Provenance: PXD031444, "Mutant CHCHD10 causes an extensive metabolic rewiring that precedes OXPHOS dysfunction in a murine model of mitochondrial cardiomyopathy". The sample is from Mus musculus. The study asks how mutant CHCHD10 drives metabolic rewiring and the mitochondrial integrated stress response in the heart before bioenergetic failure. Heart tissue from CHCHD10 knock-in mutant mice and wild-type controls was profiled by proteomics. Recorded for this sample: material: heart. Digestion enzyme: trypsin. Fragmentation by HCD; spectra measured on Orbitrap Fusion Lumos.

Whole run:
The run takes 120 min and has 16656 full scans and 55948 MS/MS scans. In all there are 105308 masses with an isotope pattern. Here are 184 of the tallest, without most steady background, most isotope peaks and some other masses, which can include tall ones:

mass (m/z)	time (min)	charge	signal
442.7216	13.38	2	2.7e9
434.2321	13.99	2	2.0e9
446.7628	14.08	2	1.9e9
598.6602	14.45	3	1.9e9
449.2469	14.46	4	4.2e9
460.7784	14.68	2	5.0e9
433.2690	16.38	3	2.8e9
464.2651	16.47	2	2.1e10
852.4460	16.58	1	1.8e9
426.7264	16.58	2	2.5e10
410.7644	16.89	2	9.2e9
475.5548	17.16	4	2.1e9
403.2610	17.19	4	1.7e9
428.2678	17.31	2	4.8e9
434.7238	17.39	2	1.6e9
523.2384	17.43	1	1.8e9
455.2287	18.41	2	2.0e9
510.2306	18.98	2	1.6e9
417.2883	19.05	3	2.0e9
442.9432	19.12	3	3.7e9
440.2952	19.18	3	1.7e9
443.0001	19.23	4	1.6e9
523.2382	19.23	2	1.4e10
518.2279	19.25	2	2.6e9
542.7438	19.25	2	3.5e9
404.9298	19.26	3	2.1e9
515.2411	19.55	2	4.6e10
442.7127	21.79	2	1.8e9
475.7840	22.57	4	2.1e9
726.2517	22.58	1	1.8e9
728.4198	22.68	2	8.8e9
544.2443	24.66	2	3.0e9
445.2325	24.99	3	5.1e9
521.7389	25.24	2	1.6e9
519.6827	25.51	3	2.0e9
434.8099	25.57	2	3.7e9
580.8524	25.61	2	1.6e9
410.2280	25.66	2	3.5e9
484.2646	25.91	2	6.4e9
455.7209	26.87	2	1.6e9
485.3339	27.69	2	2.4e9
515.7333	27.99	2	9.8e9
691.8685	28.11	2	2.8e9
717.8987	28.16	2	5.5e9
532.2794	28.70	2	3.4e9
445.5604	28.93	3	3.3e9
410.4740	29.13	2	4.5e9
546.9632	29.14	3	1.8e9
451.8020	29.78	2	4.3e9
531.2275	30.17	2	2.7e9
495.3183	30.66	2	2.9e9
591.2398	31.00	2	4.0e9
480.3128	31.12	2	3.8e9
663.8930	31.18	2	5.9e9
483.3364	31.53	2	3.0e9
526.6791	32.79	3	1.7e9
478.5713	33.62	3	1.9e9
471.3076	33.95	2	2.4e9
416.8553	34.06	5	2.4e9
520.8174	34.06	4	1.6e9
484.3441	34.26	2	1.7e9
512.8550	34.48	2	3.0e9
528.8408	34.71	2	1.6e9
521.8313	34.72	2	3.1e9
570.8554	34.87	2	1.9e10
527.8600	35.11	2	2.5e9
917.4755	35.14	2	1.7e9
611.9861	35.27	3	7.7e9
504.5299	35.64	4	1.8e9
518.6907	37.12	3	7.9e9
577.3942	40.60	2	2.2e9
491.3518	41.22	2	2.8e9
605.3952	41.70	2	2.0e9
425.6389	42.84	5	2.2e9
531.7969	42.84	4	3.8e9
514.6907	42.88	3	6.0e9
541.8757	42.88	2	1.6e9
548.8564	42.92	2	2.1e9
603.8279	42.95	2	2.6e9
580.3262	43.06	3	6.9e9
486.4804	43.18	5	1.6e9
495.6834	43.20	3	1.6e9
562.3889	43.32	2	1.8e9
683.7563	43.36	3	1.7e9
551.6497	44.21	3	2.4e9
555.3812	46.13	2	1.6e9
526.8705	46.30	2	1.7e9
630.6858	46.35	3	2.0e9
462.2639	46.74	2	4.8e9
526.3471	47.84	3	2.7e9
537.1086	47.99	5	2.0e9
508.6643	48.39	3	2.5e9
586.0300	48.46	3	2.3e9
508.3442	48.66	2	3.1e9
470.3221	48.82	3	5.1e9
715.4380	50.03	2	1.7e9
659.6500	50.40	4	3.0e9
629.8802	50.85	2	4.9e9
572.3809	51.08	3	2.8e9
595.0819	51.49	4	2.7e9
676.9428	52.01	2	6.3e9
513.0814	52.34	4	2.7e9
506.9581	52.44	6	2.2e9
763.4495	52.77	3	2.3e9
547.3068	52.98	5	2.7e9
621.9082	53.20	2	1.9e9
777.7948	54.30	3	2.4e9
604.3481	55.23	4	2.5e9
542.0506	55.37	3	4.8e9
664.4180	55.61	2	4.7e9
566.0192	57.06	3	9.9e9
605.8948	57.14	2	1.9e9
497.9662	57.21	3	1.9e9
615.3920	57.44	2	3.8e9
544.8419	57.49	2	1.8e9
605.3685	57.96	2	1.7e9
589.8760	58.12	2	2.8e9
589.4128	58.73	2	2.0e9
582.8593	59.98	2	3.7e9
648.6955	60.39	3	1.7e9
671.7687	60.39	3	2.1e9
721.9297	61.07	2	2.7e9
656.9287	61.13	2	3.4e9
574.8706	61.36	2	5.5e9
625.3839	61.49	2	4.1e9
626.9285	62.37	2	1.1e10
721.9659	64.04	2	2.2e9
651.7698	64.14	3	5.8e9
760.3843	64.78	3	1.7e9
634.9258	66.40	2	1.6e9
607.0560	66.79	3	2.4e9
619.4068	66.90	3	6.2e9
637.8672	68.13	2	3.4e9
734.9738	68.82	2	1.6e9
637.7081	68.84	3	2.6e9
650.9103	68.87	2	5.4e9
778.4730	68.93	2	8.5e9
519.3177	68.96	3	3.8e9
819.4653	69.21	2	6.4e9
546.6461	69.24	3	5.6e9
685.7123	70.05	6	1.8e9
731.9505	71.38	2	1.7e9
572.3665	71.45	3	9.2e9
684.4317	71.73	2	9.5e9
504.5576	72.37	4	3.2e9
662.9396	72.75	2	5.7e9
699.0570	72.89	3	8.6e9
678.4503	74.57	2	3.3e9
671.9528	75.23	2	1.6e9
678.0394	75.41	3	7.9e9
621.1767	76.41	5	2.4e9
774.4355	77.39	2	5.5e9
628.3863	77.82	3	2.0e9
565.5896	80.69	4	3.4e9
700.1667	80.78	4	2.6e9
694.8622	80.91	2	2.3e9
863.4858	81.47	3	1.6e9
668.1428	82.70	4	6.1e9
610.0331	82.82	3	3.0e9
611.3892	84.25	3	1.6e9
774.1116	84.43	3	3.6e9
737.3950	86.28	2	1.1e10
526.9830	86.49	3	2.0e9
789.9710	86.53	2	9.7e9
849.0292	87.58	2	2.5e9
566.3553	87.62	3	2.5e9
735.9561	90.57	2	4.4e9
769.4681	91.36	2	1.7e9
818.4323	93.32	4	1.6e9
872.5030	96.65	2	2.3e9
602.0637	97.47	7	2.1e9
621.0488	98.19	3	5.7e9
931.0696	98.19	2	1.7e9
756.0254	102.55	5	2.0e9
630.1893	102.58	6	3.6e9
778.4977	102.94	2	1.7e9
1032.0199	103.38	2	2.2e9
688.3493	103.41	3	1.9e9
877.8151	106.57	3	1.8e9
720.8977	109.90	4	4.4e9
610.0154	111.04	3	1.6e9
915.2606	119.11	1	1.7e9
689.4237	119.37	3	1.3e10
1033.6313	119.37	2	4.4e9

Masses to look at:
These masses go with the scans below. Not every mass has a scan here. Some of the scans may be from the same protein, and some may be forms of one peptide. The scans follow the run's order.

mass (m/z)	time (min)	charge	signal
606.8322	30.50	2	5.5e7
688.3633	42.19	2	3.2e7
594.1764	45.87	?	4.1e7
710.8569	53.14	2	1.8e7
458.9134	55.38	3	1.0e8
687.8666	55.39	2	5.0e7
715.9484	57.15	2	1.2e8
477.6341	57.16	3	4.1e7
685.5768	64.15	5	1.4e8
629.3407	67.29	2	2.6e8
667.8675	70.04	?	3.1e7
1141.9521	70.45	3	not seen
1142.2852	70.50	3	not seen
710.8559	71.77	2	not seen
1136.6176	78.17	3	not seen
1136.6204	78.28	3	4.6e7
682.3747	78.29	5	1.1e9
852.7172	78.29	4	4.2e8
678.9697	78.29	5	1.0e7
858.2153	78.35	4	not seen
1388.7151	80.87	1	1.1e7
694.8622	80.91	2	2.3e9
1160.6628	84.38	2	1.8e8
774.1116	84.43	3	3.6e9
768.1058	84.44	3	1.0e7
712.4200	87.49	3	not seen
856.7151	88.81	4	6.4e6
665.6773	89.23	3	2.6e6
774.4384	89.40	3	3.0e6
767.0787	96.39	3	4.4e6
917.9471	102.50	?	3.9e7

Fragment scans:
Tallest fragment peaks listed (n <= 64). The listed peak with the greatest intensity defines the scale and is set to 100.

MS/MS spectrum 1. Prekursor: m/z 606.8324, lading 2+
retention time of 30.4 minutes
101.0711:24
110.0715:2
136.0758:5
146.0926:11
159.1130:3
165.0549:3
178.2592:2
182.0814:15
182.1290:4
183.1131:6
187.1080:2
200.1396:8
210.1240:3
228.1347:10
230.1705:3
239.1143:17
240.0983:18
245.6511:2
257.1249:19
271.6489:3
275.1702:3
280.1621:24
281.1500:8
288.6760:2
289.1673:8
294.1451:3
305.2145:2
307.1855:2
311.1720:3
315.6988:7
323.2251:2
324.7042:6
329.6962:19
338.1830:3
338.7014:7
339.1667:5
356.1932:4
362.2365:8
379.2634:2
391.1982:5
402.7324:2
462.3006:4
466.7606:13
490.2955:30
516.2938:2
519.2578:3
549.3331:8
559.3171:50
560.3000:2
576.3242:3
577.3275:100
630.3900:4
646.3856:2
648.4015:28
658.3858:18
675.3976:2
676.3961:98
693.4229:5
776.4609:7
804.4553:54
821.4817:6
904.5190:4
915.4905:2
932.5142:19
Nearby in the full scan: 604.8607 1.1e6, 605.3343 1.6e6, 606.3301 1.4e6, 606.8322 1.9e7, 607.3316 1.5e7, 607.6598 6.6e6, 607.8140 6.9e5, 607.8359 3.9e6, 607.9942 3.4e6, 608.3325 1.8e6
Fragment ions:
- imm(Q), 101.0711
- imm(Y), 136.0758
- internal-SV-CO, 159.1130
- y1, 182.0814
- internal-SV, 187.1080
- internal-VQ-CO, 200.1396
- internal-VQ, 228.1347
- internal-QQ, 257.1249
- y2, 281.1500
- cleaved tag, 305.2145
- internal-VQQ, 356.1932
- b1, 362.2365
- y3-H2O, 391.1982
- a2, 462.3006
- b2, 490.2955
- y4-H2O, 519.2578
- a3, 549.3331
- b3-H2O, 559.3171
- b3-NH3, 560.3000
- b3, 577.3275
- a4, 648.4015
- b4-H2O, 658.3858
- b4, 676.3961
- a5, 776.4609
- b5, 804.4553
- a6, 904.5190
- b6-NH3, 915.4905
- b6, 932.5142
Sequence: (tmtpro)-GQSVQQVY
Estimated confidence: 99%
From: Myosin-6 (Myh6, Q02566)

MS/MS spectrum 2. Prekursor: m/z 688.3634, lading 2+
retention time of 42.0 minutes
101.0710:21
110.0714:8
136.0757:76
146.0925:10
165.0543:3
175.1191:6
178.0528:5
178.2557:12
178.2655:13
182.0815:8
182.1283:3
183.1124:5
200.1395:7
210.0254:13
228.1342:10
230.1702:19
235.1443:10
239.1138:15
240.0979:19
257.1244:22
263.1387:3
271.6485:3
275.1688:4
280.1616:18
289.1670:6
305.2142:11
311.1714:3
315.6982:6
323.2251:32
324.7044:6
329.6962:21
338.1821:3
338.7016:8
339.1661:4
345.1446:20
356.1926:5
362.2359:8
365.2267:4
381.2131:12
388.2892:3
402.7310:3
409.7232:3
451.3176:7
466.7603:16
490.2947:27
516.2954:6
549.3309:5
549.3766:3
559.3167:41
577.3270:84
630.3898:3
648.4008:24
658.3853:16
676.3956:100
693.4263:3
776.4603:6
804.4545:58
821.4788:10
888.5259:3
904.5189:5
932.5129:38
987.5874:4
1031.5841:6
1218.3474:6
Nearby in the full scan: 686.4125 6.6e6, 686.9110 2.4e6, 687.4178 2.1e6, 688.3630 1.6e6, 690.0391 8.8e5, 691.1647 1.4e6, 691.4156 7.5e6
Against scan 1, the neutral mass is about 163.06 Da heavier. Recurring here: scan 1's b1, b2, b3, b4, b5, b6 and y1.
Fragment ions:
- imm(Q), 101.0710
- imm(Y), 136.0757
- y1, 182.0815
- internal-VQ-CO, 200.1395
- internal-VQ, 228.1342
- internal-VY-CO, 235.1443
- internal-QQ, 257.1244
- internal-VY, 263.1387
- cleaved tag, 305.2142
- y2, 345.1446
- internal-VQQ, 356.1926
- b1, 362.2359
- b2, 490.2947
- a3, 549.3309
- b3-H2O, 559.3167
- b3, 577.3270
- a4, 648.4008
- b4-H2O, 658.3853
- b4, 676.3956
- a5, 776.4603
- b5, 804.4545
- a6, 904.5189
- b6, 932.5129
- b7, 1031.5841
Sequence: (tmtpro)-GQSVQQVYY
Estimated confidence: 99%
From: Myosin-6 (Myh6, Q02566)

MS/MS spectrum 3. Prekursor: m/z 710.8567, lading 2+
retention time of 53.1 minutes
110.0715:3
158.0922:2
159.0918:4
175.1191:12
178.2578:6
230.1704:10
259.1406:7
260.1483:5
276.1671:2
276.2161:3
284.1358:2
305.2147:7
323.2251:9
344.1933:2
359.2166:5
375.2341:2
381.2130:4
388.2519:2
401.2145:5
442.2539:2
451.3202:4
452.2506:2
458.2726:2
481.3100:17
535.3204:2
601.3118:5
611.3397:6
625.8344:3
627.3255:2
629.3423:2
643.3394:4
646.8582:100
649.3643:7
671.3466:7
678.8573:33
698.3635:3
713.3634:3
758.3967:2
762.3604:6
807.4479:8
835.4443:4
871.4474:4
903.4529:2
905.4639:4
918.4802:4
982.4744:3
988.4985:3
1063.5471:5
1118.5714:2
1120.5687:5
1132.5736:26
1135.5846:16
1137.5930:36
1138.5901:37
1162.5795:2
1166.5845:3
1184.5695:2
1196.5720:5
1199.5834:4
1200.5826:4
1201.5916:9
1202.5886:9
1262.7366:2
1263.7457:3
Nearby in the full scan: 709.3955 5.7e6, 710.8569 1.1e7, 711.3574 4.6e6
Fragment ions:
- y1-NH3, 158.0922
- imm(W), 159.0918
- y1, 175.1191
- y2-NH3, 259.1406
- y2, 276.1671
- cleaved tag, 305.2147
- y3, 375.2341
- b1, 452.2506
- y4-CH4SO, 458.2726
- b2-CH4SO, 535.3204
- b3-CH4SO, 649.3643
- prec-CH4SO++, 678.8573
- b3, 713.3634
- y6-CH4SO, 758.3967
- b4-CH4SO, 835.4443
- y7-CH4SO, 905.4639
- b5-CH4SO, 982.4744
Sequence: (tmtpro)-M(ox)FNWM(ox)VTR
Estimated confidence: 90%
From: Myosin-6 (Myh6, Q02566) (or a close relative)

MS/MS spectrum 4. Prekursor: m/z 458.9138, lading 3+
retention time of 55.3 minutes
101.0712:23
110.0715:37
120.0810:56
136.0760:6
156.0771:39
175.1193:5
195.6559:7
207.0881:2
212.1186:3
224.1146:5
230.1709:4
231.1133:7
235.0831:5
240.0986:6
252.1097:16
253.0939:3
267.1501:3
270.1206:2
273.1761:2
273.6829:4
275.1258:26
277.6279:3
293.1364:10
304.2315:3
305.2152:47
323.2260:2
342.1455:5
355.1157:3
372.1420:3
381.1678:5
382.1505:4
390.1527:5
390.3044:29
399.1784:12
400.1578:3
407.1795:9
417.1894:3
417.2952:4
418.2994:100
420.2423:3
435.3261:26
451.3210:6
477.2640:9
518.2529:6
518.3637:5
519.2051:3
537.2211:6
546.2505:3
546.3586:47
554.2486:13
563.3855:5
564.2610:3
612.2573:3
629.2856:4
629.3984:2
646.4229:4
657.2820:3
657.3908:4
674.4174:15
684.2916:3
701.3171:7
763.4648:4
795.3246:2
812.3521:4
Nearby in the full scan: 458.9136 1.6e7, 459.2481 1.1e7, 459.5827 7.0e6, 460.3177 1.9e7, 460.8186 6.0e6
Fragment ions:
- imm(Q), 101.0712
- imm(H), 110.0715
- imm(F), 120.0810
- y1, 156.0771
- internal-NH-CO, 224.1146
- internal-NH, 252.1097
- y2-H2O, 275.1258
- y4++, 277.6279
- y2, 293.1364
- cleaved tag, 305.2152
- y3-NH3, 390.1527
- a1, 390.3044
- internal-FNH, 399.1784
- y3, 407.1795
- b1, 418.2994
- a2, 518.3637
- y4-NH3, 537.2211
- internal-FFNH, 546.2505
- b2, 546.3586
- y4, 554.2486
- a3, 646.4229
- b3-NH3, 657.3908
- b3, 674.4174
- y5-NH3, 684.2916
- y5, 701.3171
- y6-NH3, 812.3521
Sequence: (tmtpro)-LQQFFNHH
Estimated confidence: 99%
From: Myosin-6 (Myh6, Q02566) (or a close relative)

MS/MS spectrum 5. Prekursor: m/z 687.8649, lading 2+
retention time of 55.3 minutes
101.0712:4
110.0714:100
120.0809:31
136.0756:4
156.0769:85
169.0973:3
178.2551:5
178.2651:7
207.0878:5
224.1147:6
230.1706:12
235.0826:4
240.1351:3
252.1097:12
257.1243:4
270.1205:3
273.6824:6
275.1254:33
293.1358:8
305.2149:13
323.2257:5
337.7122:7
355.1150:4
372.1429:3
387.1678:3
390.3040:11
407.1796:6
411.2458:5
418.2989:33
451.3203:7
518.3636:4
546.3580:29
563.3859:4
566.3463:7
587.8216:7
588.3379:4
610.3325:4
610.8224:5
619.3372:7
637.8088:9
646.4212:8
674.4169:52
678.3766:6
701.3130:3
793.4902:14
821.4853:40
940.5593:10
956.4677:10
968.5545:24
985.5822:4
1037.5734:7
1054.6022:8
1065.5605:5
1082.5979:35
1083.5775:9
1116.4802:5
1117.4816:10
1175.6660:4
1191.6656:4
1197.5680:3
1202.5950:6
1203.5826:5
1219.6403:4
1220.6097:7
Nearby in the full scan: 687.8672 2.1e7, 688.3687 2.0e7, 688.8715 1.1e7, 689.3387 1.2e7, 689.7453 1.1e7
Same neutral mass as scan 4, at another charge and at about the same time. Recurring here: that scan's b1, b2, b3, y1, y2, y3 and y5.
Fragment ions:
- imm(Q), 101.0712
- imm(H), 110.0714
- imm(F), 120.0809
- y1, 156.0769
- internal-NH-CO, 224.1147
- internal-NH, 252.1097
- internal-QQ, 257.1243
- y2-H2O, 275.1254
- y2, 293.1358
- cleaved tag, 305.2149
- a1, 390.3040
- y3, 407.1796
- b1, 418.2989
- a2, 518.3636
- b2, 546.3580
- b7++, 610.3325
- a3, 646.4212
- b3, 674.4169
- y5, 701.3130
- a4, 793.4902
- b4, 821.4853
- a5, 940.5593
- b5, 968.5545
- a6, 1054.6022
- b6-NH3, 1065.5605
- b6, 1082.5979
Sequence: (tmtpro)-LQQFFNHH
Estimated confidence: 99%
From: Myosin-6 (Myh6, Q02566) (or a close relative)

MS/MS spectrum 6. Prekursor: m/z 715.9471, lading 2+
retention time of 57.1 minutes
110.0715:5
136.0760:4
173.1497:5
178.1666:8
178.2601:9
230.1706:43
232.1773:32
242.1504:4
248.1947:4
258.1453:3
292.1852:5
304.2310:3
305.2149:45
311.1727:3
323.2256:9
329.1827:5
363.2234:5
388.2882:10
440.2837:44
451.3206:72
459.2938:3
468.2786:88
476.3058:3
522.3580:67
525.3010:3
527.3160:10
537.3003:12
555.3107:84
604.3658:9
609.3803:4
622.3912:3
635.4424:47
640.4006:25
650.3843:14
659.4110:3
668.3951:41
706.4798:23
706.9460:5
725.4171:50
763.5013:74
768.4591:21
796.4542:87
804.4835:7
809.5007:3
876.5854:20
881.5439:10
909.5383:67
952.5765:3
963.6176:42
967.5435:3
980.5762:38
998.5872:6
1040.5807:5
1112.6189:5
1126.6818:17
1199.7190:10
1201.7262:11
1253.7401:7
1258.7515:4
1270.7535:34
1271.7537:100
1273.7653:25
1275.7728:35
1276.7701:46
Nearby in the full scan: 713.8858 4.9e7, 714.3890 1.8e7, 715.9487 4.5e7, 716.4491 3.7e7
Fragment ions:
- imm(Y), 136.0760
- internal-IGA, 242.1504
- internal-SIG, 258.1453
- cleaved tag, 305.2149
- internal-SIGA, 329.1827
- a1, 440.2837
- y1, 451.3206
- b1, 468.2786
- y2, 522.3580
- a2, 527.3160
- b2-H2O, 537.3003
- b2, 555.3107
- y3, 635.4424
- a3, 640.4006
- b3-H2O, 650.3843
- b3, 668.3951
- y4, 706.4798
- prec-H2O++, 706.9460
- b4, 725.4171
- y5, 763.5013
- a5, 768.4591
- b5, 796.4542
- y6, 876.5854
- a6, 881.5439
- b6, 909.5383
- a7, 952.5765
- y7, 963.6176
- b7, 980.5762
Sequence: (tmtpro)-YSIGALAK(tmtpro)
Estimated confidence: 99%
From: Myosin-6 (Myh6, Q02566)

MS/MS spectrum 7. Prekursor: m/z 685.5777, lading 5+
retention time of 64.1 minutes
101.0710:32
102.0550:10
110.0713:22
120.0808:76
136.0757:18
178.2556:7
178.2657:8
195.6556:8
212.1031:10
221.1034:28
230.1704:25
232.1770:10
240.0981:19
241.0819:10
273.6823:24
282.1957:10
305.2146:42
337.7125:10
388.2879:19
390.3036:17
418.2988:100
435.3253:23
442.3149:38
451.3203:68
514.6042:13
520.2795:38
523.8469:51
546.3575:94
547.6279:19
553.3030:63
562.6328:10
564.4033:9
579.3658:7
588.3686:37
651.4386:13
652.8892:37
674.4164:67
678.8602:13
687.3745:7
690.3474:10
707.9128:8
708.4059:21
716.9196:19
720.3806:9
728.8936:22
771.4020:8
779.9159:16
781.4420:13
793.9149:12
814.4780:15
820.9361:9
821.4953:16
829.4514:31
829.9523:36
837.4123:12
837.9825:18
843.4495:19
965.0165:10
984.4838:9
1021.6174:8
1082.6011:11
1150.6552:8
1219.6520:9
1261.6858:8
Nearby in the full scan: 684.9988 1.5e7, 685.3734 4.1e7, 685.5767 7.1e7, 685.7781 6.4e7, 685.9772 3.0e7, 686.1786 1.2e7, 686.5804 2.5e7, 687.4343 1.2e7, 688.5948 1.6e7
Compared with scan 4, the neutral mass is about 2049.13 Da heavier. The peaks in common include scan 4's b1, b2 and b3.
Fragment ions:
- imm(Q), 101.0710
- imm(E), 102.0550
- imm(H), 110.0713
- imm(F), 120.0808
- imm(Y), 136.0757
- cleaved tag, 305.2146
- a1, 390.3036
- b1, 418.2988
- y2++, 442.3149
- y1, 451.3203
- y3++, 523.8469
- b2, 546.3575
- y4-H2O++, 579.3658
- y4++, 588.3686
- y5++, 652.8892
- b3, 674.4164
- b8++, 678.8602
- y6-H2O++, 707.9128
- y6-NH3++, 708.4059
- y6++, 716.9196
- y7++, 781.4420
- y8++, 837.9825
- b6, 1082.6011
- b7, 1219.6520
Sequence: (tmtpro)-LQQFFNHHM(ox)FVLEQEEYK(tmtpro)K(tmtpro)
Estimated confidence: 90%
From: Myosin-6 (Myh6, Q02566) (or a close relative)

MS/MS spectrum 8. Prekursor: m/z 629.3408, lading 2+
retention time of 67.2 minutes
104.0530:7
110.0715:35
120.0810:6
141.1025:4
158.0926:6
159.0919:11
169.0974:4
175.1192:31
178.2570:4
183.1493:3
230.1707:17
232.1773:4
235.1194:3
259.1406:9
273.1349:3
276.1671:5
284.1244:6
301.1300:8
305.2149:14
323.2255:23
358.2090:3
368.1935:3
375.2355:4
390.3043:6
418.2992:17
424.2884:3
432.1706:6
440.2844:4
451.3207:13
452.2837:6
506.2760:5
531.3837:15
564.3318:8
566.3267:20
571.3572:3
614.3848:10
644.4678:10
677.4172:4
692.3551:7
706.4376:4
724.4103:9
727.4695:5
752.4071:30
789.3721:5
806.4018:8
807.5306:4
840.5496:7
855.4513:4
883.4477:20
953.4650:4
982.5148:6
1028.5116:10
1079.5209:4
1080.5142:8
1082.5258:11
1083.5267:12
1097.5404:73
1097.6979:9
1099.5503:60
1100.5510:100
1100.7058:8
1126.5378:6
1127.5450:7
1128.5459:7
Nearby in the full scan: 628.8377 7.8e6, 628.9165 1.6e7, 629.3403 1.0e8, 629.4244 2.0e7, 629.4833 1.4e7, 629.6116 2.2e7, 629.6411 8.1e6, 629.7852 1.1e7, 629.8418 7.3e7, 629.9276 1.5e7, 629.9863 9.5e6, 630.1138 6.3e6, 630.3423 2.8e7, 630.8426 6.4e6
Relative to scan 3, this peptide measures about 163.03 Da lighter. Shared peaks include scan 3's y1, y2 and y3.
Fragment ions:
- imm(M), 104.0530
- imm(F), 120.0810
- y1-NH3, 158.0926
- imm(W), 159.0919
- y1, 175.1192
- y2-NH3, 259.1406
- y2, 276.1671
- cleaved tag, 305.2149
- y3-NH3, 358.2090
- y3, 375.2355
- a1, 424.2884
- internal-NWM, 432.1706
- b1, 452.2837
- y4, 506.2760
- b2, 566.3267
- y5, 692.3551
- a3, 724.4103
- b3, 752.4071
- y6-NH3, 789.3721
- y6, 806.4018
- a4, 855.4513
- b4, 883.4477
- b5, 982.5148
Sequence: (tmtpro)-FNWMVTR
Estimated confidence: 99%
From: Myosin-6 (Myh6, Q02566) (or a close relative)

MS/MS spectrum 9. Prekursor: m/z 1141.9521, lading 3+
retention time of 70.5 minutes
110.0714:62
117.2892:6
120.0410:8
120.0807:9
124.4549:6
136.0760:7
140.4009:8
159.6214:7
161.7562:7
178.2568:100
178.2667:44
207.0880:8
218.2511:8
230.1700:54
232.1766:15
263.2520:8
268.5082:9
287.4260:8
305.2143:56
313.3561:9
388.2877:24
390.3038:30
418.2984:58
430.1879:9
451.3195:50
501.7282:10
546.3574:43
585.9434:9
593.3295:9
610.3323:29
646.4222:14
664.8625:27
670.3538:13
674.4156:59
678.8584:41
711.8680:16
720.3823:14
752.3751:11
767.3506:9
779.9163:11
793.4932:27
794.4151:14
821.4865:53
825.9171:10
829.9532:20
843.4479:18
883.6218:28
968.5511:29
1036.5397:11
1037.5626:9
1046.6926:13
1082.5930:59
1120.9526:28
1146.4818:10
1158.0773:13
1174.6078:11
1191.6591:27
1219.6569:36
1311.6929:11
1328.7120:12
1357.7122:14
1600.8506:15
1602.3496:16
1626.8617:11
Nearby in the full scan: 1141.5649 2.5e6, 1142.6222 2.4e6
Same neutral mass as scan 7, in a different charge state, but 6 min later. Recurring here: scan 7's b1, b2, b3, b6, b7, b8++ and y1.
Fragment ions:
- imm(H), 110.0714
- imm(F), 120.0807
- imm(Y), 136.0760
- cleaved tag, 305.2143
- a1, 390.3038
- b1, 418.2984
- y1, 451.3195
- b2, 546.3574
- b7++, 610.3323
- a3, 646.4222
- b8-NH3++, 670.3538
- b3, 674.4156
- b8++, 678.8584
- b9++, 752.3751
- a4, 793.4932
- b4, 821.4865
- b10++, 825.9171
- y2, 883.6218
- b5, 968.5511
- y3, 1046.6926
- b6, 1082.5930
- a7, 1191.6591
- b7, 1219.6569
Sequence: (tmtpro)-LQQFFNHHM(ox)FVLEQEEYK(tmtpro)K(tmtpro)
Estimated confidence: 99%
From: Myosin-6 (Myh6, Q02566) (or a close relative)

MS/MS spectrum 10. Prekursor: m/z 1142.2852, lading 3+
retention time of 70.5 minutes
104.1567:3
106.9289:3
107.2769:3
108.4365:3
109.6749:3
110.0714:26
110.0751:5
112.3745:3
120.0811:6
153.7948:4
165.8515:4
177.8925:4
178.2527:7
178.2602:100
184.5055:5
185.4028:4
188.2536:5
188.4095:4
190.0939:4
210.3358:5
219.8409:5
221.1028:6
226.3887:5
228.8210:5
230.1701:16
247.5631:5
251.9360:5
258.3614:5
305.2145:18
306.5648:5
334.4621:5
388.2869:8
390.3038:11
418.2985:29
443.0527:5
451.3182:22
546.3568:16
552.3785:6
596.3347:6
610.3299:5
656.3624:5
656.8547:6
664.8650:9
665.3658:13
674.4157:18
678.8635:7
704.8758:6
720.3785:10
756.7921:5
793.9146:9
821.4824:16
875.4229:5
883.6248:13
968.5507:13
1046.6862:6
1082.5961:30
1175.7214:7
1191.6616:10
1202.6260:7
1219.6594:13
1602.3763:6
Fragment ions:
- imm(H), 110.0714
- imm(F), 120.0811
- cleaved tag, 305.2145
- a1, 390.3038
- b1, 418.2985
- y1, 451.3182
- b2, 546.3568
- b7++, 610.3299
- b3, 674.4157
- b8++, 678.8635
- b4, 821.4824
- y2, 883.6248
- b5, 968.5507
- y3, 1046.6862
- b6, 1082.5961
- y4, 1175.7214
- a7, 1191.6616
- b7-NH3, 1202.6260
- b7, 1219.6594
Sequence: (tmtpro)-LQQFFNHHM(ox)FVLEQEEYK(tmtpro)K(tmtpro) at M+1
Estimated confidence: 95%
From: Myosin-6 (Myh6, Q02566) (or a close relative)

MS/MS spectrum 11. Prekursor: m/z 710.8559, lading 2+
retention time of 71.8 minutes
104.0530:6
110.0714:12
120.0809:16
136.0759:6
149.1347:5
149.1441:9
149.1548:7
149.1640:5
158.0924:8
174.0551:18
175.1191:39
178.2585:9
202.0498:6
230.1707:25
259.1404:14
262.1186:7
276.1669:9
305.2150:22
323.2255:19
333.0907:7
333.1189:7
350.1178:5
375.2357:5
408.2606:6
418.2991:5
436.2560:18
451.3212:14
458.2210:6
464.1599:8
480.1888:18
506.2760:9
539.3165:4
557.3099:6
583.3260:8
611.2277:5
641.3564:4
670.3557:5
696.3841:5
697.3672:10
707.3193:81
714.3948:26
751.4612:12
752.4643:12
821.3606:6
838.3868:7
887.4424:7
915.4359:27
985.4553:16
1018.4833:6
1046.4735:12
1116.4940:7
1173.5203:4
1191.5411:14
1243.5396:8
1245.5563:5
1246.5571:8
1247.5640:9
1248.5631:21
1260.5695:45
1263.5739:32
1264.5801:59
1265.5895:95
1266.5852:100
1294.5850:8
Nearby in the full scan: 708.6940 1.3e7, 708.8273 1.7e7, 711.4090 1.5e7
The same precursor as scan 3, but 19 min later. A modification may sit on another residue here, which would move the fragments between the two sites. Shared peaks include scan 3's y1, y2 and y3.
Fragment ions:
- imm(M), 104.0530
- imm(F), 120.0809
- y1-NH3, 158.0924
- y1, 175.1191
- y2-NH3, 259.1404
- y2, 276.1669
- cleaved tag, 305.2150
- y3, 375.2357
- a1, 408.2606
- b1, 436.2560
- internal-NW(diox)M, 464.1599
- internal-FNW(diox), 480.1888
- y4, 506.2760
- b2, 583.3260
- internal-FNW(diox)M, 611.2277
- b3, 697.3672
- y5-NH3, 707.3193
- y6-NH3, 821.3606
- y6, 838.3868
- a4, 887.4424
- b4, 915.4359
- y7, 985.4553
- a5, 1018.4833
- b5, 1046.4735
Sequence: (tmtpro)-MFNW(diox)MVTR
Estimated confidence: 90%
From: Myosin-6 (Myh6, Q02566) (or a close relative)

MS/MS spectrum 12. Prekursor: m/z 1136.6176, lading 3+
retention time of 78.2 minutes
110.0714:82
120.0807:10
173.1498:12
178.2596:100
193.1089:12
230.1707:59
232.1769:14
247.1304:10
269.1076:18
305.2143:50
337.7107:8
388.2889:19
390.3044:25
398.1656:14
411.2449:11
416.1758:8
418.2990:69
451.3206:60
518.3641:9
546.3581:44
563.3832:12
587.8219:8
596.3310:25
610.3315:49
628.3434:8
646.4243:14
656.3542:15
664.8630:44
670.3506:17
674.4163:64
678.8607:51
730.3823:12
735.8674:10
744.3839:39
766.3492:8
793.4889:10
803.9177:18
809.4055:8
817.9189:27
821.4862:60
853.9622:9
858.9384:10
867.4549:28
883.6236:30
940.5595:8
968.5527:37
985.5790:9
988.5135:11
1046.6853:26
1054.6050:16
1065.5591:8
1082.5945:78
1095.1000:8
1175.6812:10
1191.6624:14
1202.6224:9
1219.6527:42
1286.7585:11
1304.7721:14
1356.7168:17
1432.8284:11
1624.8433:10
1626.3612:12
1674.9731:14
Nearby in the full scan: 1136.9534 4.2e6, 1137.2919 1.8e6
Compared with scan 9, this peptide measures about 16.00 Da lighter. Shared peaks include that scan's b5, b6, b7, b7++, b8++, y1, y2 and y3. Shifted by that mass, divided by the ion's charge: that scan's b9++ to 744.3839, b10++ to 817.9189.
Fragment ions:
- imm(H), 110.0714
- imm(F), 120.0807
- internal-HM, 269.1076
- cleaved tag, 305.2143
- a1, 390.3044
- internal-HMF, 416.1758
- b1, 418.2990
- y1, 451.3206
- a2, 518.3641
- b2, 546.3581
- b7++, 610.3315
- a3, 646.4243
- b8-NH3++, 670.3506
- b3, 674.4163
- b8++, 678.8607
- b9-NH3++, 735.8674
- b9++, 744.3839
- a4, 793.4889
- b10-NH3++, 809.4055
- b10++, 817.9189
- b4, 821.4862
- b11-NH3++, 858.9384
- b11++, 867.4549
- y2, 883.6236
- a5, 940.5595
- b5, 968.5527
- b13++, 988.5135
- y3, 1046.6853
- a6, 1054.6050
- b6, 1082.5945
- y12++, 1095.1000
- a7, 1191.6624
- b7-NH3, 1202.6224
- b7, 1219.6527
- y5-H2O, 1286.7585
- y5, 1304.7721
- b8, 1356.7168
- y6, 1432.8284
Sequence: (tmtpro)-LQQFFNHHMFVLEQEEYK(tmtpro)K(tmtpro)
Estimated confidence: 99%
From: Myosin-6 (Myh6, Q02566) (or a close relative)

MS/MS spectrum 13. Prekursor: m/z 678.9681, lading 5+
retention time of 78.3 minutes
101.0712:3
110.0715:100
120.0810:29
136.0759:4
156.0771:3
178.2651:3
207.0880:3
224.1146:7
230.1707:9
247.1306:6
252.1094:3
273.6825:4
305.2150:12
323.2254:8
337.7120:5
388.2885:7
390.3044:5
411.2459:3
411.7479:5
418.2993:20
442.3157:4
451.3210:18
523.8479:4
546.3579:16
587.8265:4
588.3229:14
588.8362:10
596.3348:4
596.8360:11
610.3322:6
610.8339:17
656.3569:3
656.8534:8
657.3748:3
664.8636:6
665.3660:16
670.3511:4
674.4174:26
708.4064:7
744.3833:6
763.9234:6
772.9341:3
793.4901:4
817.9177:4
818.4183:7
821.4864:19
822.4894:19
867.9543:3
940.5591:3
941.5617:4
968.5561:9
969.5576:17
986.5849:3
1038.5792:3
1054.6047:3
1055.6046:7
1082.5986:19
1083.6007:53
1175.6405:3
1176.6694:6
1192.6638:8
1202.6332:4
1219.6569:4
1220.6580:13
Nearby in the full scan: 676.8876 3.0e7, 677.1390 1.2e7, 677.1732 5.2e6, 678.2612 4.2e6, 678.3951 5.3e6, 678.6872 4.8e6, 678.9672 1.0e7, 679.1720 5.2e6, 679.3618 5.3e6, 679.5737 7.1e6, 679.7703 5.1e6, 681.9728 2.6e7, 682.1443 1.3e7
Compared with scan 12, this peptide measures about 17.03 Da lighter. The peaks in common include that scan's b4, b5, b6, b7, b7++, b9++, b10++ and y1.
Fragment ions:
- imm(Q), 101.0712
- imm(H), 110.0715
- imm(F), 120.0810
- imm(Y), 136.0759
- internal-NH-CO, 224.1146
- internal-NH, 252.1094
- cleaved tag, 305.2150
- a1, 390.3044
- b1, 418.2993
- y2++, 442.3157
- y1, 451.3210
- y3++, 523.8479
- b2, 546.3579
- b7++, 610.3322
- b8-NH3++, 670.3511
- b3, 674.4174
- y6++, 708.4064
- b9++, 744.3833
- y7-H2O++, 763.9234
- y7++, 772.9341
- a4, 793.4901
- b10++, 817.9177
- b10++ isotope, 818.4183
- b4, 821.4864
- b4 isotope, 822.4894
- a5, 940.5591
- b5, 968.5561
- a6, 1054.6047
- b6, 1082.5986
- b7-NH3, 1202.6332
- b7, 1219.6569
Sequence: (tmtpro)-LQQFFNHHMFVLEQ(-nh3)EEYK(tmtpro)K(tmtpro)
Estimated confidence: 70%
Lower-ranked matches: none of these (30%)
From: Myosin-6 (Myh6, Q02566) (or a close relative), if the peptide is right

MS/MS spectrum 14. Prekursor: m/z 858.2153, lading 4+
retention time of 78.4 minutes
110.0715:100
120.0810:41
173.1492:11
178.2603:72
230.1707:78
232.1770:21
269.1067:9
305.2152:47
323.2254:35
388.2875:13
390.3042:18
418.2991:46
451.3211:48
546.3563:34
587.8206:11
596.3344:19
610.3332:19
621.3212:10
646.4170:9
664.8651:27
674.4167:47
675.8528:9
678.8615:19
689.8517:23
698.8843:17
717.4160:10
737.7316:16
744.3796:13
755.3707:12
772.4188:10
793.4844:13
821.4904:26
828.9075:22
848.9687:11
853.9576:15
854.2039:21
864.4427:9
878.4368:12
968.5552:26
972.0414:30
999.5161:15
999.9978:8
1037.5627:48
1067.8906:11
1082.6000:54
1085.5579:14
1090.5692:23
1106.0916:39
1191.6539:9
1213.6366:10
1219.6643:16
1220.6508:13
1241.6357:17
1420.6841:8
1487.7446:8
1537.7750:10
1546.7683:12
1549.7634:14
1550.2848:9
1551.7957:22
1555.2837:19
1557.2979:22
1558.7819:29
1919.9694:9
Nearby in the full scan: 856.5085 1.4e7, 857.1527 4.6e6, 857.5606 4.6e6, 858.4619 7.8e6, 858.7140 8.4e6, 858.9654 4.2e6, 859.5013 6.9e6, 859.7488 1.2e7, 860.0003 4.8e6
Compared with scan 12, the neutral mass is about 22.00 Da heavier. The peaks in common include that scan's b4, b5, b6, b7, b7++, b8++, b9++ and y1. Moved by the same mass, divided by the ion's charge: that scan's b13++ to 999.5161, y12++ to 1106.0916.
Fragment ions:
- imm(H), 110.0715
- imm(F), 120.0810
- internal-HM, 269.1067
- cleaved tag, 305.2152
- a1, 390.3042
- b1, 418.2991
- y1, 451.3211
- b2, 546.3563
- b7++, 610.3332
- a3, 646.4170
- b3, 674.4167
- b8++, 678.8615
- y12+++, 737.7316
- b9++, 744.3796
- b4, 821.4904
- y8++, 848.9687
- prec-NH3++++, 853.9576
- prec-NH3++++ isotope, 854.2039
- b5, 968.5552
- y10++, 972.0414
- b13++, 999.5161
- y11++, 1037.5627
- b6, 1082.6000
- y12++, 1106.0916
- a7, 1191.6539
- b7, 1219.6643
- b9, 1487.7446
Sequence: (tmtpro)-LQQFFNHHMFVLEQEEYK(tmtpro)K(tmtpro) plus a sodium ion in place of a proton (+21.982 Da), site not determined
Estimated confidence: 90%
From: Myosin-6 (Myh6, Q02566) (or a close relative)

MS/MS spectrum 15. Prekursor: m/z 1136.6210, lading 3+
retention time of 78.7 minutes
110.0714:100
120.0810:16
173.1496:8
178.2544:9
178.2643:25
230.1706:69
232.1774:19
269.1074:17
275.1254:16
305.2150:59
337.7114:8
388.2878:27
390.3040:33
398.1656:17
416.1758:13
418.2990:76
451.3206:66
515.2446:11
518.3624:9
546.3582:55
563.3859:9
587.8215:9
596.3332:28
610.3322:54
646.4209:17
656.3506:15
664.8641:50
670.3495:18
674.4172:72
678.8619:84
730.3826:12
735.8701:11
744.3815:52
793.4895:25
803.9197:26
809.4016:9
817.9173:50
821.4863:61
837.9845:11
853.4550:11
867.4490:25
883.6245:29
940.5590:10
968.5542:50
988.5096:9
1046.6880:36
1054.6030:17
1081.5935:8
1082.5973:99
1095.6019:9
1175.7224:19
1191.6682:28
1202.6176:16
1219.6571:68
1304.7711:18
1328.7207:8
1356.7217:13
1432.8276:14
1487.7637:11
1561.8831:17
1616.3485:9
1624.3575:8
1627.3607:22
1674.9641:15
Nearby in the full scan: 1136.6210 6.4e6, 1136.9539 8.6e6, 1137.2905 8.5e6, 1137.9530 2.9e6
Same precursor as scan 12. Shared peaks include scan 12's b10++, b11++, b13++, y1, y2, y3, y5 and y6.
Fragment ions:
- imm(H), 110.0714
- imm(F), 120.0810
- internal-HM, 269.1074
- internal-HH, 275.1254
- cleaved tag, 305.2150
- a1, 390.3040
- internal-HMF, 416.1758
- b1, 418.2990
- y1, 451.3206
- internal-HMFV, 515.2446
- a2, 518.3624
- b2, 546.3582
- b7++, 610.3322
- a3, 646.4209
- b8-NH3++, 670.3495
- b3, 674.4172
- b8++, 678.8619
- b9-NH3++, 735.8701
- b9++, 744.3815
- a4, 793.4895
- b10-NH3++, 809.4016
- b10++, 817.9173
- b4, 821.4863
- y8++, 837.9845
- b11++, 867.4490
- y2, 883.6245
- a5, 940.5590
- b5, 968.5542
- b13++, 988.5096
- y3, 1046.6880
- a6, 1054.6030
- b6, 1082.5973
- y4, 1175.7224
- a7, 1191.6682
- b7, 1219.6571
- y5, 1304.7711
- a8, 1328.7207
- b8, 1356.7217
- y6, 1432.8276
- b9, 1487.7637
- y7, 1561.8831
- y8, 1674.9641
Sequence: (tmtpro)-LQQFFNHHMFVLEQEEYK(tmtpro)K(tmtpro)
Estimated confidence: 99%
From: Myosin-6 (Myh6, Q02566) (or a close relative)

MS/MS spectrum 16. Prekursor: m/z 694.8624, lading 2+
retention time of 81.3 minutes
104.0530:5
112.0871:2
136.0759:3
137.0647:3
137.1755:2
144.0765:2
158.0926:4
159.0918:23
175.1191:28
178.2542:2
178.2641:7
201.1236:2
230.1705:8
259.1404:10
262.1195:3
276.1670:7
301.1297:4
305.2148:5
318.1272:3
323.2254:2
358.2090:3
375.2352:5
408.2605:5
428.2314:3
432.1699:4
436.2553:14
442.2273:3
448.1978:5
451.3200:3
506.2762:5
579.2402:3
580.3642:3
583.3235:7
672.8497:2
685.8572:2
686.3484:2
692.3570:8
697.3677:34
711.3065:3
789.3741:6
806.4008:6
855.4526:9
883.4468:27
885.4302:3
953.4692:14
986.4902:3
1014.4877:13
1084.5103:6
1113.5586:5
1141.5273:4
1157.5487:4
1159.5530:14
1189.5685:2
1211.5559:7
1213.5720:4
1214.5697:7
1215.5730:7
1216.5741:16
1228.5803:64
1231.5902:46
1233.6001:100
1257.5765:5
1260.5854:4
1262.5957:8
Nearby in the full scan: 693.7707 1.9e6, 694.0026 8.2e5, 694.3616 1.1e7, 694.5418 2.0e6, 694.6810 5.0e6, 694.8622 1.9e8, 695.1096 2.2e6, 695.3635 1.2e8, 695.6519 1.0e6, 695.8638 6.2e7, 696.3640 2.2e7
Relative to scan 11, this peptide measures about 31.99 Da lighter. Recurring here: scan 11's b1, b2, b3, y1, y2, y3 and y4. Shifted by that mass: that scan's b4 to 883.4468, b5 to 1014.4877, y6 to 806.4008, y7 to 953.4692.
Fragment ions:
- imm(M), 104.0530
- imm(R-NH3), 112.0871
- y1-NH3, 158.0926
- imm(W), 159.0918
- y1, 175.1191
- y2-NH3, 259.1404
- y2, 276.1670
- cleaved tag, 305.2148
- y3-NH3, 358.2090
- y3, 375.2352
- a1, 408.2605
- internal-NWM, 432.1699
- b1, 436.2553
- internal-FNW, 448.1978
- y4, 506.2762
- internal-FNWM, 579.2402
- b2, 583.3235
- prec-H2O++, 685.8572
- prec-NH3++, 686.3484
- y5, 692.3570
- b3, 697.3677
- y6-NH3, 789.3741
- y6, 806.4008
- a4, 855.4526
- b4, 883.4468
- y7, 953.4692
- a5, 986.4902
- b5, 1014.4877
- b6, 1113.5586
Sequence: (tmtpro)-MFNWMVTR
Estimated confidence: 99%
From: Myosin-6 (Myh6, Q02566) (or a close relative)

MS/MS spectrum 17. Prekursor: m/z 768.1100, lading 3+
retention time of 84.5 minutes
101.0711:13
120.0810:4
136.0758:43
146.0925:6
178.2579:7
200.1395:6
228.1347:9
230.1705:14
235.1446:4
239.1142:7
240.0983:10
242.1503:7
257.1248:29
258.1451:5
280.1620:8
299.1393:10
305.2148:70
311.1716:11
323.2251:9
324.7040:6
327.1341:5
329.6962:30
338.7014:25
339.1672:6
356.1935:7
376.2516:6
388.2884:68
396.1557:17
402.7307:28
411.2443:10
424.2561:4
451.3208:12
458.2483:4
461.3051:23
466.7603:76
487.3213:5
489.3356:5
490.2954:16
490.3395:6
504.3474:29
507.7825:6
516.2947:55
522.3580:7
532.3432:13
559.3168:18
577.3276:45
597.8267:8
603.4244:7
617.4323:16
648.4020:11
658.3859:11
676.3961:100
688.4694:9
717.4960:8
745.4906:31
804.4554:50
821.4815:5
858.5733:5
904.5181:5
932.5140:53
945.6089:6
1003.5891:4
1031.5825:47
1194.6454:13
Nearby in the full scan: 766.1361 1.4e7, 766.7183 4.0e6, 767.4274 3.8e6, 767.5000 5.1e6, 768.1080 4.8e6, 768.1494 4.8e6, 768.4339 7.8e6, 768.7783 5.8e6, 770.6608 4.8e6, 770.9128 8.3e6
Fragment ions: no assignments
Sequence: unknown

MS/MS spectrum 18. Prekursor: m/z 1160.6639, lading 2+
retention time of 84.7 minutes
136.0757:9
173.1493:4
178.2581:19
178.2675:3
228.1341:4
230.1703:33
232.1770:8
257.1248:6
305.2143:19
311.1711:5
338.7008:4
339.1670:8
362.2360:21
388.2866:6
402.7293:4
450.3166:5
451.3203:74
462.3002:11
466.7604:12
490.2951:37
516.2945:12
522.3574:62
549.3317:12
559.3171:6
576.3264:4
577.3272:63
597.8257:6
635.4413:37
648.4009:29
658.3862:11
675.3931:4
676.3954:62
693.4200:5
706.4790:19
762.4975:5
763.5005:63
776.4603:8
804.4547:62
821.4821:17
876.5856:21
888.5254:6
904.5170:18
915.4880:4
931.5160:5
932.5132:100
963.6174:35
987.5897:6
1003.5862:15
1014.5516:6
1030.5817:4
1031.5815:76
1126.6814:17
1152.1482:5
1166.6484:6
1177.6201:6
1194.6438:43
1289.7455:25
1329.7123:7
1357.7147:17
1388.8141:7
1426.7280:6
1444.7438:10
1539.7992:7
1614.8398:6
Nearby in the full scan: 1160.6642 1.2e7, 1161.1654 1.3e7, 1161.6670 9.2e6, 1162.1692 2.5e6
Against scan 6, the neutral mass is about 889.43 Da heavier. The peaks in common include scan 6's y1, y2, y3, y4, y5, y6 and y7. Moved by the same mass: scan 6's b1 to 1357.7147 (b9 here), b2 to 1444.7438 (b10 here), b4 to 1614.8398 (b12 here).
Fragment ions:
- imm(Y), 136.0757
- internal-VQ, 228.1341
- internal-QQ, 257.1248
- cleaved tag, 305.2143
- b1, 362.2360
- y1, 451.3203
- a2, 462.3002
- b2, 490.2951
- y2, 522.3574
- a3, 549.3317
- b3-H2O, 559.3171
- b3, 577.3272
- y3, 635.4413
- a4, 648.4009
- b4-H2O, 658.3862
- b4, 676.3954
- y4, 706.4790
- y5, 763.5005
- a5, 776.4603
- b5, 804.4547
- y6, 876.5856
- a6, 904.5170
- b6-NH3, 915.4880
- b6, 932.5132
- y7, 963.6174
- a7, 1003.5862
- b7-NH3, 1014.5516
- b7, 1031.5815
- y8, 1126.6814
- prec-NH3++, 1152.1482
- a8, 1166.6484
- b8-NH3, 1177.6201
- b8, 1194.6438
- y9, 1289.7455
- a9, 1329.7123
- b9, 1357.7147
- y10, 1388.8141
- b10-H2O, 1426.7280
- b10, 1444.7438
- b12, 1614.8398
Sequence: (tmtpro)-GQSVQQVYYSIGALAK(tmtpro)
Estimated confidence: 99%
From: Myosin-6 (Myh6, Q02566)

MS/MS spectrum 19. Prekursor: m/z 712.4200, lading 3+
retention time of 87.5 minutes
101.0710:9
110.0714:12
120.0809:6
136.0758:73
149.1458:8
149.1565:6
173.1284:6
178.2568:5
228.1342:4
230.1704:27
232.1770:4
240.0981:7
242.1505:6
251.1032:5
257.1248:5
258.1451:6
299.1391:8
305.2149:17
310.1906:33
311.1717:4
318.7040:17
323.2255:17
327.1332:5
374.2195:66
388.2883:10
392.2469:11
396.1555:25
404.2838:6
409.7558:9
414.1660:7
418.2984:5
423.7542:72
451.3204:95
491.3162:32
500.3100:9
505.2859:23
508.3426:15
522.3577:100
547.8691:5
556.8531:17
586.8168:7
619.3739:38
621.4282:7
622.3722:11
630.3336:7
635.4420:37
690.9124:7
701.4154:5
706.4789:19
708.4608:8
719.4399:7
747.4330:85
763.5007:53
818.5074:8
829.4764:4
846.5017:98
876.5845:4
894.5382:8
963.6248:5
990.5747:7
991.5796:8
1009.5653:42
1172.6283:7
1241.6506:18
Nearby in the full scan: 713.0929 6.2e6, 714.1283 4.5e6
Against scan 18, the neutral mass is about 185.08 Da lighter. Recurring here: scan 18's y1, y2, y3, y4, y5, y6 and y7. Moved by the same mass: scan 18's b3 to 392.2469 (b1 here), b4 to 491.3162 (b2 here), b5 to 619.3739 (b3 here), b6 to 747.4330 (b4 here), b7 to 846.5017 (b5 here).
Fragment ions:
- imm(Q), 101.0710
- imm(Y), 136.0758
- internal-VQ, 228.1342
- internal-IGA, 242.1505
- internal-YS, 251.1032
- internal-QQ, 257.1248
- internal-SIG, 258.1451
- internal-YY-CO, 299.1391
- cleaved tag, 305.2149
- internal-YY, 327.1332
- b1, 392.2469
- internal-YYS-H2O, 396.1555
- internal-YYS, 414.1660
- y1, 451.3204
- b2, 491.3162
- y2, 522.3577
- b3, 619.3739
- y3, 635.4420
- y4, 706.4789
- a4, 719.4399
- b4, 747.4330
- y5, 763.5007
- a5, 818.5074
- b5-NH3, 829.4764
- b5, 846.5017
- y6, 876.5845
- y7, 963.6248
- b6, 1009.5653
- b7, 1172.6283
- b8-H2O, 1241.6506
Sequence: (tmtpro)-SVQQVYYSIGALAK(tmtpro)
Estimated confidence: 99%
From: Myosin-6 (Myh6, Q02566)

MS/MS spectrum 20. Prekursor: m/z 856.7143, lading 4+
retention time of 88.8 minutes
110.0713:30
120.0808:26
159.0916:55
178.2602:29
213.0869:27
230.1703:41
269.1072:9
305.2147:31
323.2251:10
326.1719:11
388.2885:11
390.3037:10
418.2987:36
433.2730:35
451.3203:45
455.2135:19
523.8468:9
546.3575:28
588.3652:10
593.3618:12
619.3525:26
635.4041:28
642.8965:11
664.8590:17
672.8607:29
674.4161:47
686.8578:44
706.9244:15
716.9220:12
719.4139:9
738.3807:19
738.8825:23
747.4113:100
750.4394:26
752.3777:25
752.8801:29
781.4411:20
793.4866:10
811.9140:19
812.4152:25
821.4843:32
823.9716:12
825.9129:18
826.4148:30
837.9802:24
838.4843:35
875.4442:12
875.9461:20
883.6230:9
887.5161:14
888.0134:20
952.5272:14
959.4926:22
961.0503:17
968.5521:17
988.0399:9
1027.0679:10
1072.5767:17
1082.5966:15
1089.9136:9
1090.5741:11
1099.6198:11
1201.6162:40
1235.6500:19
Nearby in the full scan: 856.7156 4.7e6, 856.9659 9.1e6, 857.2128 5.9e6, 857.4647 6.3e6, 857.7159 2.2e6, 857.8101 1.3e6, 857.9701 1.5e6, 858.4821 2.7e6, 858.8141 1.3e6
Same neutral mass as scan 9, at another charge, but 18 min later. The peaks in common include that scan's b3, b4, b5, b6, b9++, b10++, y1 and y2.
Fragment ions:
- imm(H), 110.0713
- imm(F), 120.0808
- cleaved tag, 305.2147
- a1, 390.3037
- b1, 418.2987
- y1, 451.3203
- y3++, 523.8468
- b2, 546.3575
- y4++, 588.3652
- b3, 674.4161
- y6++, 716.9220
- b9++, 752.3777
- b9++ isotope, 752.8801
- y7++, 781.4411
- a4, 793.4866
- b4, 821.4843
- b10++, 825.9129
- b10++ isotope, 826.4148
- y8++, 837.9802
- y8++ isotope, 838.4843
- b11++, 875.4442
- b11++ isotope, 875.9461
- y2, 883.6230
- y9++, 887.5161
- y9++ isotope, 888.0134
- y10++, 961.0503
- b5, 968.5521
- b6, 1082.5966
Sequence: (tmtpro)-LQQFFNHHM(ox)FVLEQEEYK(tmtpro)K(tmtpro)
Estimated confidence: 50%
Lower-ranked matches: (tmtpro)-LQQFFNH(ox)HMFVLEQEEYK(tmtpro)K(tmtpro) (40%)
These differ only in where the modification sits.
From: Myosin-6 (Myh6, Q02566) (or a close relative)

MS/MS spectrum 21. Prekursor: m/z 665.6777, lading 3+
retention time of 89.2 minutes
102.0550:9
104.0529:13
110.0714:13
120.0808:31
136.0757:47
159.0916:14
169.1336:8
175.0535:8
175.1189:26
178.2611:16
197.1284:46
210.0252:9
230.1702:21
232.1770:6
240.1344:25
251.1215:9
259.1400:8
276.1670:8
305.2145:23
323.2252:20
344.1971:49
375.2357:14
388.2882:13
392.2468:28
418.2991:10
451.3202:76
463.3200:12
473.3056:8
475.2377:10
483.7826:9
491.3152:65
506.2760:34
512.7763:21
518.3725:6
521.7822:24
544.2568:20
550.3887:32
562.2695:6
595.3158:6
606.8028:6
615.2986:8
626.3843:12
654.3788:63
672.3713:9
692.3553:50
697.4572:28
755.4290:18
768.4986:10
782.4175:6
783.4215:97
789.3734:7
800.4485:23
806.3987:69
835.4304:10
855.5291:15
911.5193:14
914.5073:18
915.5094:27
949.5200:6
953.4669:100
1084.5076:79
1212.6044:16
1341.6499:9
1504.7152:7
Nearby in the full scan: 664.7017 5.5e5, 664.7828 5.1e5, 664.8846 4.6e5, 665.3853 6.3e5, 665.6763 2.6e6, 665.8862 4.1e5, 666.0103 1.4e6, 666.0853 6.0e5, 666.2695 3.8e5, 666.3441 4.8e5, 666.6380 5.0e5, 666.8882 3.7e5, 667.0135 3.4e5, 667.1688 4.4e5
Against scan 16, the neutral mass is about 606.30 Da heavier. Recurring here: that scan's y1, y2, y3, y4, y5, y6 and y7.
Fragment ions:
- imm(E), 102.0550
- imm(M), 104.0529
- imm(F), 120.0808
- imm(Y), 136.0757
- imm(W), 159.0916
- y1, 175.1189
- y2-NH3, 259.1400
- y2, 276.1670
- cleaved tag, 305.2145
- y3, 375.2357
- y4, 506.2760
- b6-H2O++, 512.7763
- b6++, 521.7822
- b7++, 595.3158
- y5, 692.3553
- y6-NH3, 789.3734
- y6, 806.3987
- b5, 911.5193
- y7, 953.4669
- y8, 1084.5076
Sequence: SVYEK(tmtpro)MFNWMVTR
Estimated confidence: 99%
From: Myosin-6 (Myh6, Q02566) (or a close relative)

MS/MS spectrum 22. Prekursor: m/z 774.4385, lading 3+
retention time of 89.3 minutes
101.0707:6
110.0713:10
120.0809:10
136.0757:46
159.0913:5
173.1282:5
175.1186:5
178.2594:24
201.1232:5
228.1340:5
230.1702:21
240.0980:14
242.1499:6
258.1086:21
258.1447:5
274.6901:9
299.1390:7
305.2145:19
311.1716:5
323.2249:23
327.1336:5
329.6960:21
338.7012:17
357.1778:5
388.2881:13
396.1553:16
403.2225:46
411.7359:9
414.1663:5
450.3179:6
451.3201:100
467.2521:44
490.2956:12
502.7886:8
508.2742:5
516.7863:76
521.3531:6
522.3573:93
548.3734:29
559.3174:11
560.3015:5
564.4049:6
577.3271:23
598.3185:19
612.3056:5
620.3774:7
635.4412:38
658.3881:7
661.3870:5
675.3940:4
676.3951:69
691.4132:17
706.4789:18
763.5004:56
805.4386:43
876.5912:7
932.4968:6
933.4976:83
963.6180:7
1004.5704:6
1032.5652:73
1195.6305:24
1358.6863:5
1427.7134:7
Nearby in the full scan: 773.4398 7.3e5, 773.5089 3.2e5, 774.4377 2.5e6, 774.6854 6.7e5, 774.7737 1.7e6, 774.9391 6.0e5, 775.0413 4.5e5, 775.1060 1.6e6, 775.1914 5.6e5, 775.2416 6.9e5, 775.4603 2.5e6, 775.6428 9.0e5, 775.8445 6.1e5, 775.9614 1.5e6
Relative to scan 18, the neutral mass is about 0.98 Da heavier. Shared peaks include scan 18's b4, y1, y2, y3, y4, y5, y6 and y7. Shifted by that mass: scan 18's b5 to 805.4386, b6 to 933.4976, b7 to 1032.5652, b8 to 1195.6305, b9 to 1358.6863.
Fragment ions:
- imm(Q), 101.0707
- imm(Y), 136.0757
- internal-SI-CO, 173.1282
- internal-SI, 201.1232
- internal-QV, 228.1340
- internal-IGA, 242.1499
- internal-Q(deam)Q, 258.1086
- internal-SIG, 258.1447
- internal-YY-CO, 299.1390
- cleaved tag, 305.2145
- internal-YY, 327.1336
- internal-VQ(deam)Q, 357.1778
- internal-YYS-H2O, 396.1553
- internal-YYS, 414.1663
- y1, 451.3201
- b2, 490.2956
- y2, 522.3573
- b3-H2O, 559.3174
- b3-NH3, 560.3015
- b3, 577.3271
- y3, 635.4412
- b4-H2O, 658.3881
- b4, 676.3951
- y4, 706.4789
- y5, 763.5004
- b5, 805.4386
- y6, 876.5912
- b6, 933.4976
- y7, 963.6180
- a7, 1004.5704
- b7, 1032.5652
- b8, 1195.6305
- b9, 1358.6863
- b10-H2O, 1427.7134
Sequence: (tmtpro)-GQSVQ(deam)QVYYSIGALAK(tmtpro)
Estimated confidence: 99%
From: Myosin-6 (Myh6, Q02566)

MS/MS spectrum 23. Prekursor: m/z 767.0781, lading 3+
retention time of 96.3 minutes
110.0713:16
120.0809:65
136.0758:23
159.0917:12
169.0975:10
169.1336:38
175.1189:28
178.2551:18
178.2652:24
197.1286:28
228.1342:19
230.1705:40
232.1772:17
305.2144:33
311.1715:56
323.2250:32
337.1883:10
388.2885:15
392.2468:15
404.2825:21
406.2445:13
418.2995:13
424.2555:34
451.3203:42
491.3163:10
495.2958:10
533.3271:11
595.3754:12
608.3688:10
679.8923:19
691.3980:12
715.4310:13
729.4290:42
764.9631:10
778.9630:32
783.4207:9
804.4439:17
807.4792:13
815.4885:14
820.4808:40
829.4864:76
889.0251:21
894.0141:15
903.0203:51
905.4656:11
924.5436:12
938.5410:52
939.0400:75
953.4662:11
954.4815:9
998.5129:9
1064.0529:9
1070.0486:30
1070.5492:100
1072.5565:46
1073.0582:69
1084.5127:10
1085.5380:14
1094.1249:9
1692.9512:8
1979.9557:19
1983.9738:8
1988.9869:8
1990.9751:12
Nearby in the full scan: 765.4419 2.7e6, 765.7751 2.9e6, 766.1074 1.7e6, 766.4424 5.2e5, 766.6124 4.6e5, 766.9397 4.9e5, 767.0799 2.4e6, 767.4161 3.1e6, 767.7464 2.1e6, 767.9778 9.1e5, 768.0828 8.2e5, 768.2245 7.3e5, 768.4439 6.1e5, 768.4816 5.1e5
Relative to scan 21, the neutral mass is about 304.20 Da heavier. The peaks in common include scan 21's y1, y7 and y8.
Fragment ions:
- imm(F), 120.0809
- imm(Y), 136.0758
- imm(W), 159.0917
- y1, 175.1189
- cleaved tag, 305.2144
- b1, 392.2468
- b2, 491.3163
- b5++, 608.3688
- b4, 783.4207
- b8++, 804.4439
- y7, 953.4662
- y8, 1084.5127
Sequence: (tmtpro)-SVYEK(tmtpro)MFNWMVTR
Estimated confidence: 90%
From: Myosin-6 (Myh6, Q02566) (or a close relative)

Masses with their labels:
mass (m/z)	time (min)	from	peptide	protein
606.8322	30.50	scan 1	(tmtpro)-GQSVQQVY	Myh6
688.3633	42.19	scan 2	(tmtpro)-GQSVQQVYY	Myh6
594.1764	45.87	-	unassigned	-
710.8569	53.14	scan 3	(tmtpro)-M(ox)FNWM(ox)VTR	Myh6 (or a close relative)
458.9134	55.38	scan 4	(tmtpro)-LQQFFNHH	Myh6 (or a close relative)
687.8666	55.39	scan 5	(tmtpro)-LQQFFNHH	Myh6 (or a close relative)
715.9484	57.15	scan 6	(tmtpro)-YSIGALAK(tmtpro)	Myh6
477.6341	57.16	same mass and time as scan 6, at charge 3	(tmtpro)-YSIGALAK(tmtpro)	Myh6
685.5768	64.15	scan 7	(tmtpro)-LQQFFNHHM(ox)FVLEQEEYK(tmtpro)K(tmtpro)	Myh6 (or a close relative)
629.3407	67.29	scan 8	(tmtpro)-FNWMVTR	Myh6 (or a close relative)
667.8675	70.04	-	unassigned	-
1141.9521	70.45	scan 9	(tmtpro)-LQQFFNHHM(ox)FVLEQEEYK(tmtpro)K(tmtpro)	Myh6 (or a close relative)
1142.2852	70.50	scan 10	(tmtpro)-LQQFFNHHM(ox)FVLEQEEYK(tmtpro)K(tmtpro) at M+1	Myh6 (or a close relative)
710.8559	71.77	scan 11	(tmtpro)-MFNW(diox)MVTR	Myh6 (or a close relative)
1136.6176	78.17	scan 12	(tmtpro)-LQQFFNHHMFVLEQEEYK(tmtpro)K(tmtpro)	Myh6 (or a close relative)
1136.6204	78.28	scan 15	(tmtpro)-LQQFFNHHMFVLEQEEYK(tmtpro)K(tmtpro)	Myh6 (or a close relative)
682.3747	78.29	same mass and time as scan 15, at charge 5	(tmtpro)-LQQFFNHHMFVLEQEEYK(tmtpro)K(tmtpro)	Myh6 (or a close relative)
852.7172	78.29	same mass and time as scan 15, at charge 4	(tmtpro)-LQQFFNHHMFVLEQEEYK(tmtpro)K(tmtpro)	Myh6 (or a close relative)
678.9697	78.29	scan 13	(tmtpro)-LQQFFNHHMFVLEQ(-nh3)EEYK(tmtpro)K(tmtpro) (uncertain)	Myh6 (or a close relative), if the peptide is right
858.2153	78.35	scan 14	(tmtpro)-LQQFFNHHMFVLEQEEYK(tmtpro)K(tmtpro) with a sodium ion in place of a proton (+21.982 Da); the site is not settled	Myh6 (or a close relative)
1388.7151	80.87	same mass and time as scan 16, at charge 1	(tmtpro)-MFNWMVTR	Myh6 (or a close relative)
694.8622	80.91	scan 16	(tmtpro)-MFNWMVTR	Myh6 (or a close relative)
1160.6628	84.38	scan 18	(tmtpro)-GQSVQQVYYSIGALAK(tmtpro)	Myh6
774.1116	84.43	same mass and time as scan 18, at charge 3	(tmtpro)-GQSVQQVYYSIGALAK(tmtpro)	Myh6
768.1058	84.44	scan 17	unassigned	-
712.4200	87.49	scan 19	(tmtpro)-SVQQVYYSIGALAK(tmtpro)	Myh6
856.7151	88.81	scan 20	(tmtpro)-LQQFFNHHM(ox)FVLEQEEYK(tmtpro)K(tmtpro) (site uncertain)	Myh6 (or a close relative)
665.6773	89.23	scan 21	SVYEK(tmtpro)MFNWMVTR	Myh6 (or a close relative)
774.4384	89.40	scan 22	(tmtpro)-GQSVQ(deam)QVYYSIGALAK(tmtpro)	Myh6
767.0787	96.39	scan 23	(tmtpro)-SVYEK(tmtpro)MFNWMVTR	Myh6 (or a close relative)
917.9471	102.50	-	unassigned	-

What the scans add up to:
- Scans 1, 2, 3, 4, 5, 6, 7, 8, 9, 10, 11, 12, 14, 15, 16, 18, 19, 20, 21, 22 and 23: 10 peptides of Myosin-6 (Myh6, Q02566). These scans cover residues 415-443 and 486-504 of its 1938 residues. 5 of the peptides could also come from a close relative. Scan 13 may belong here too.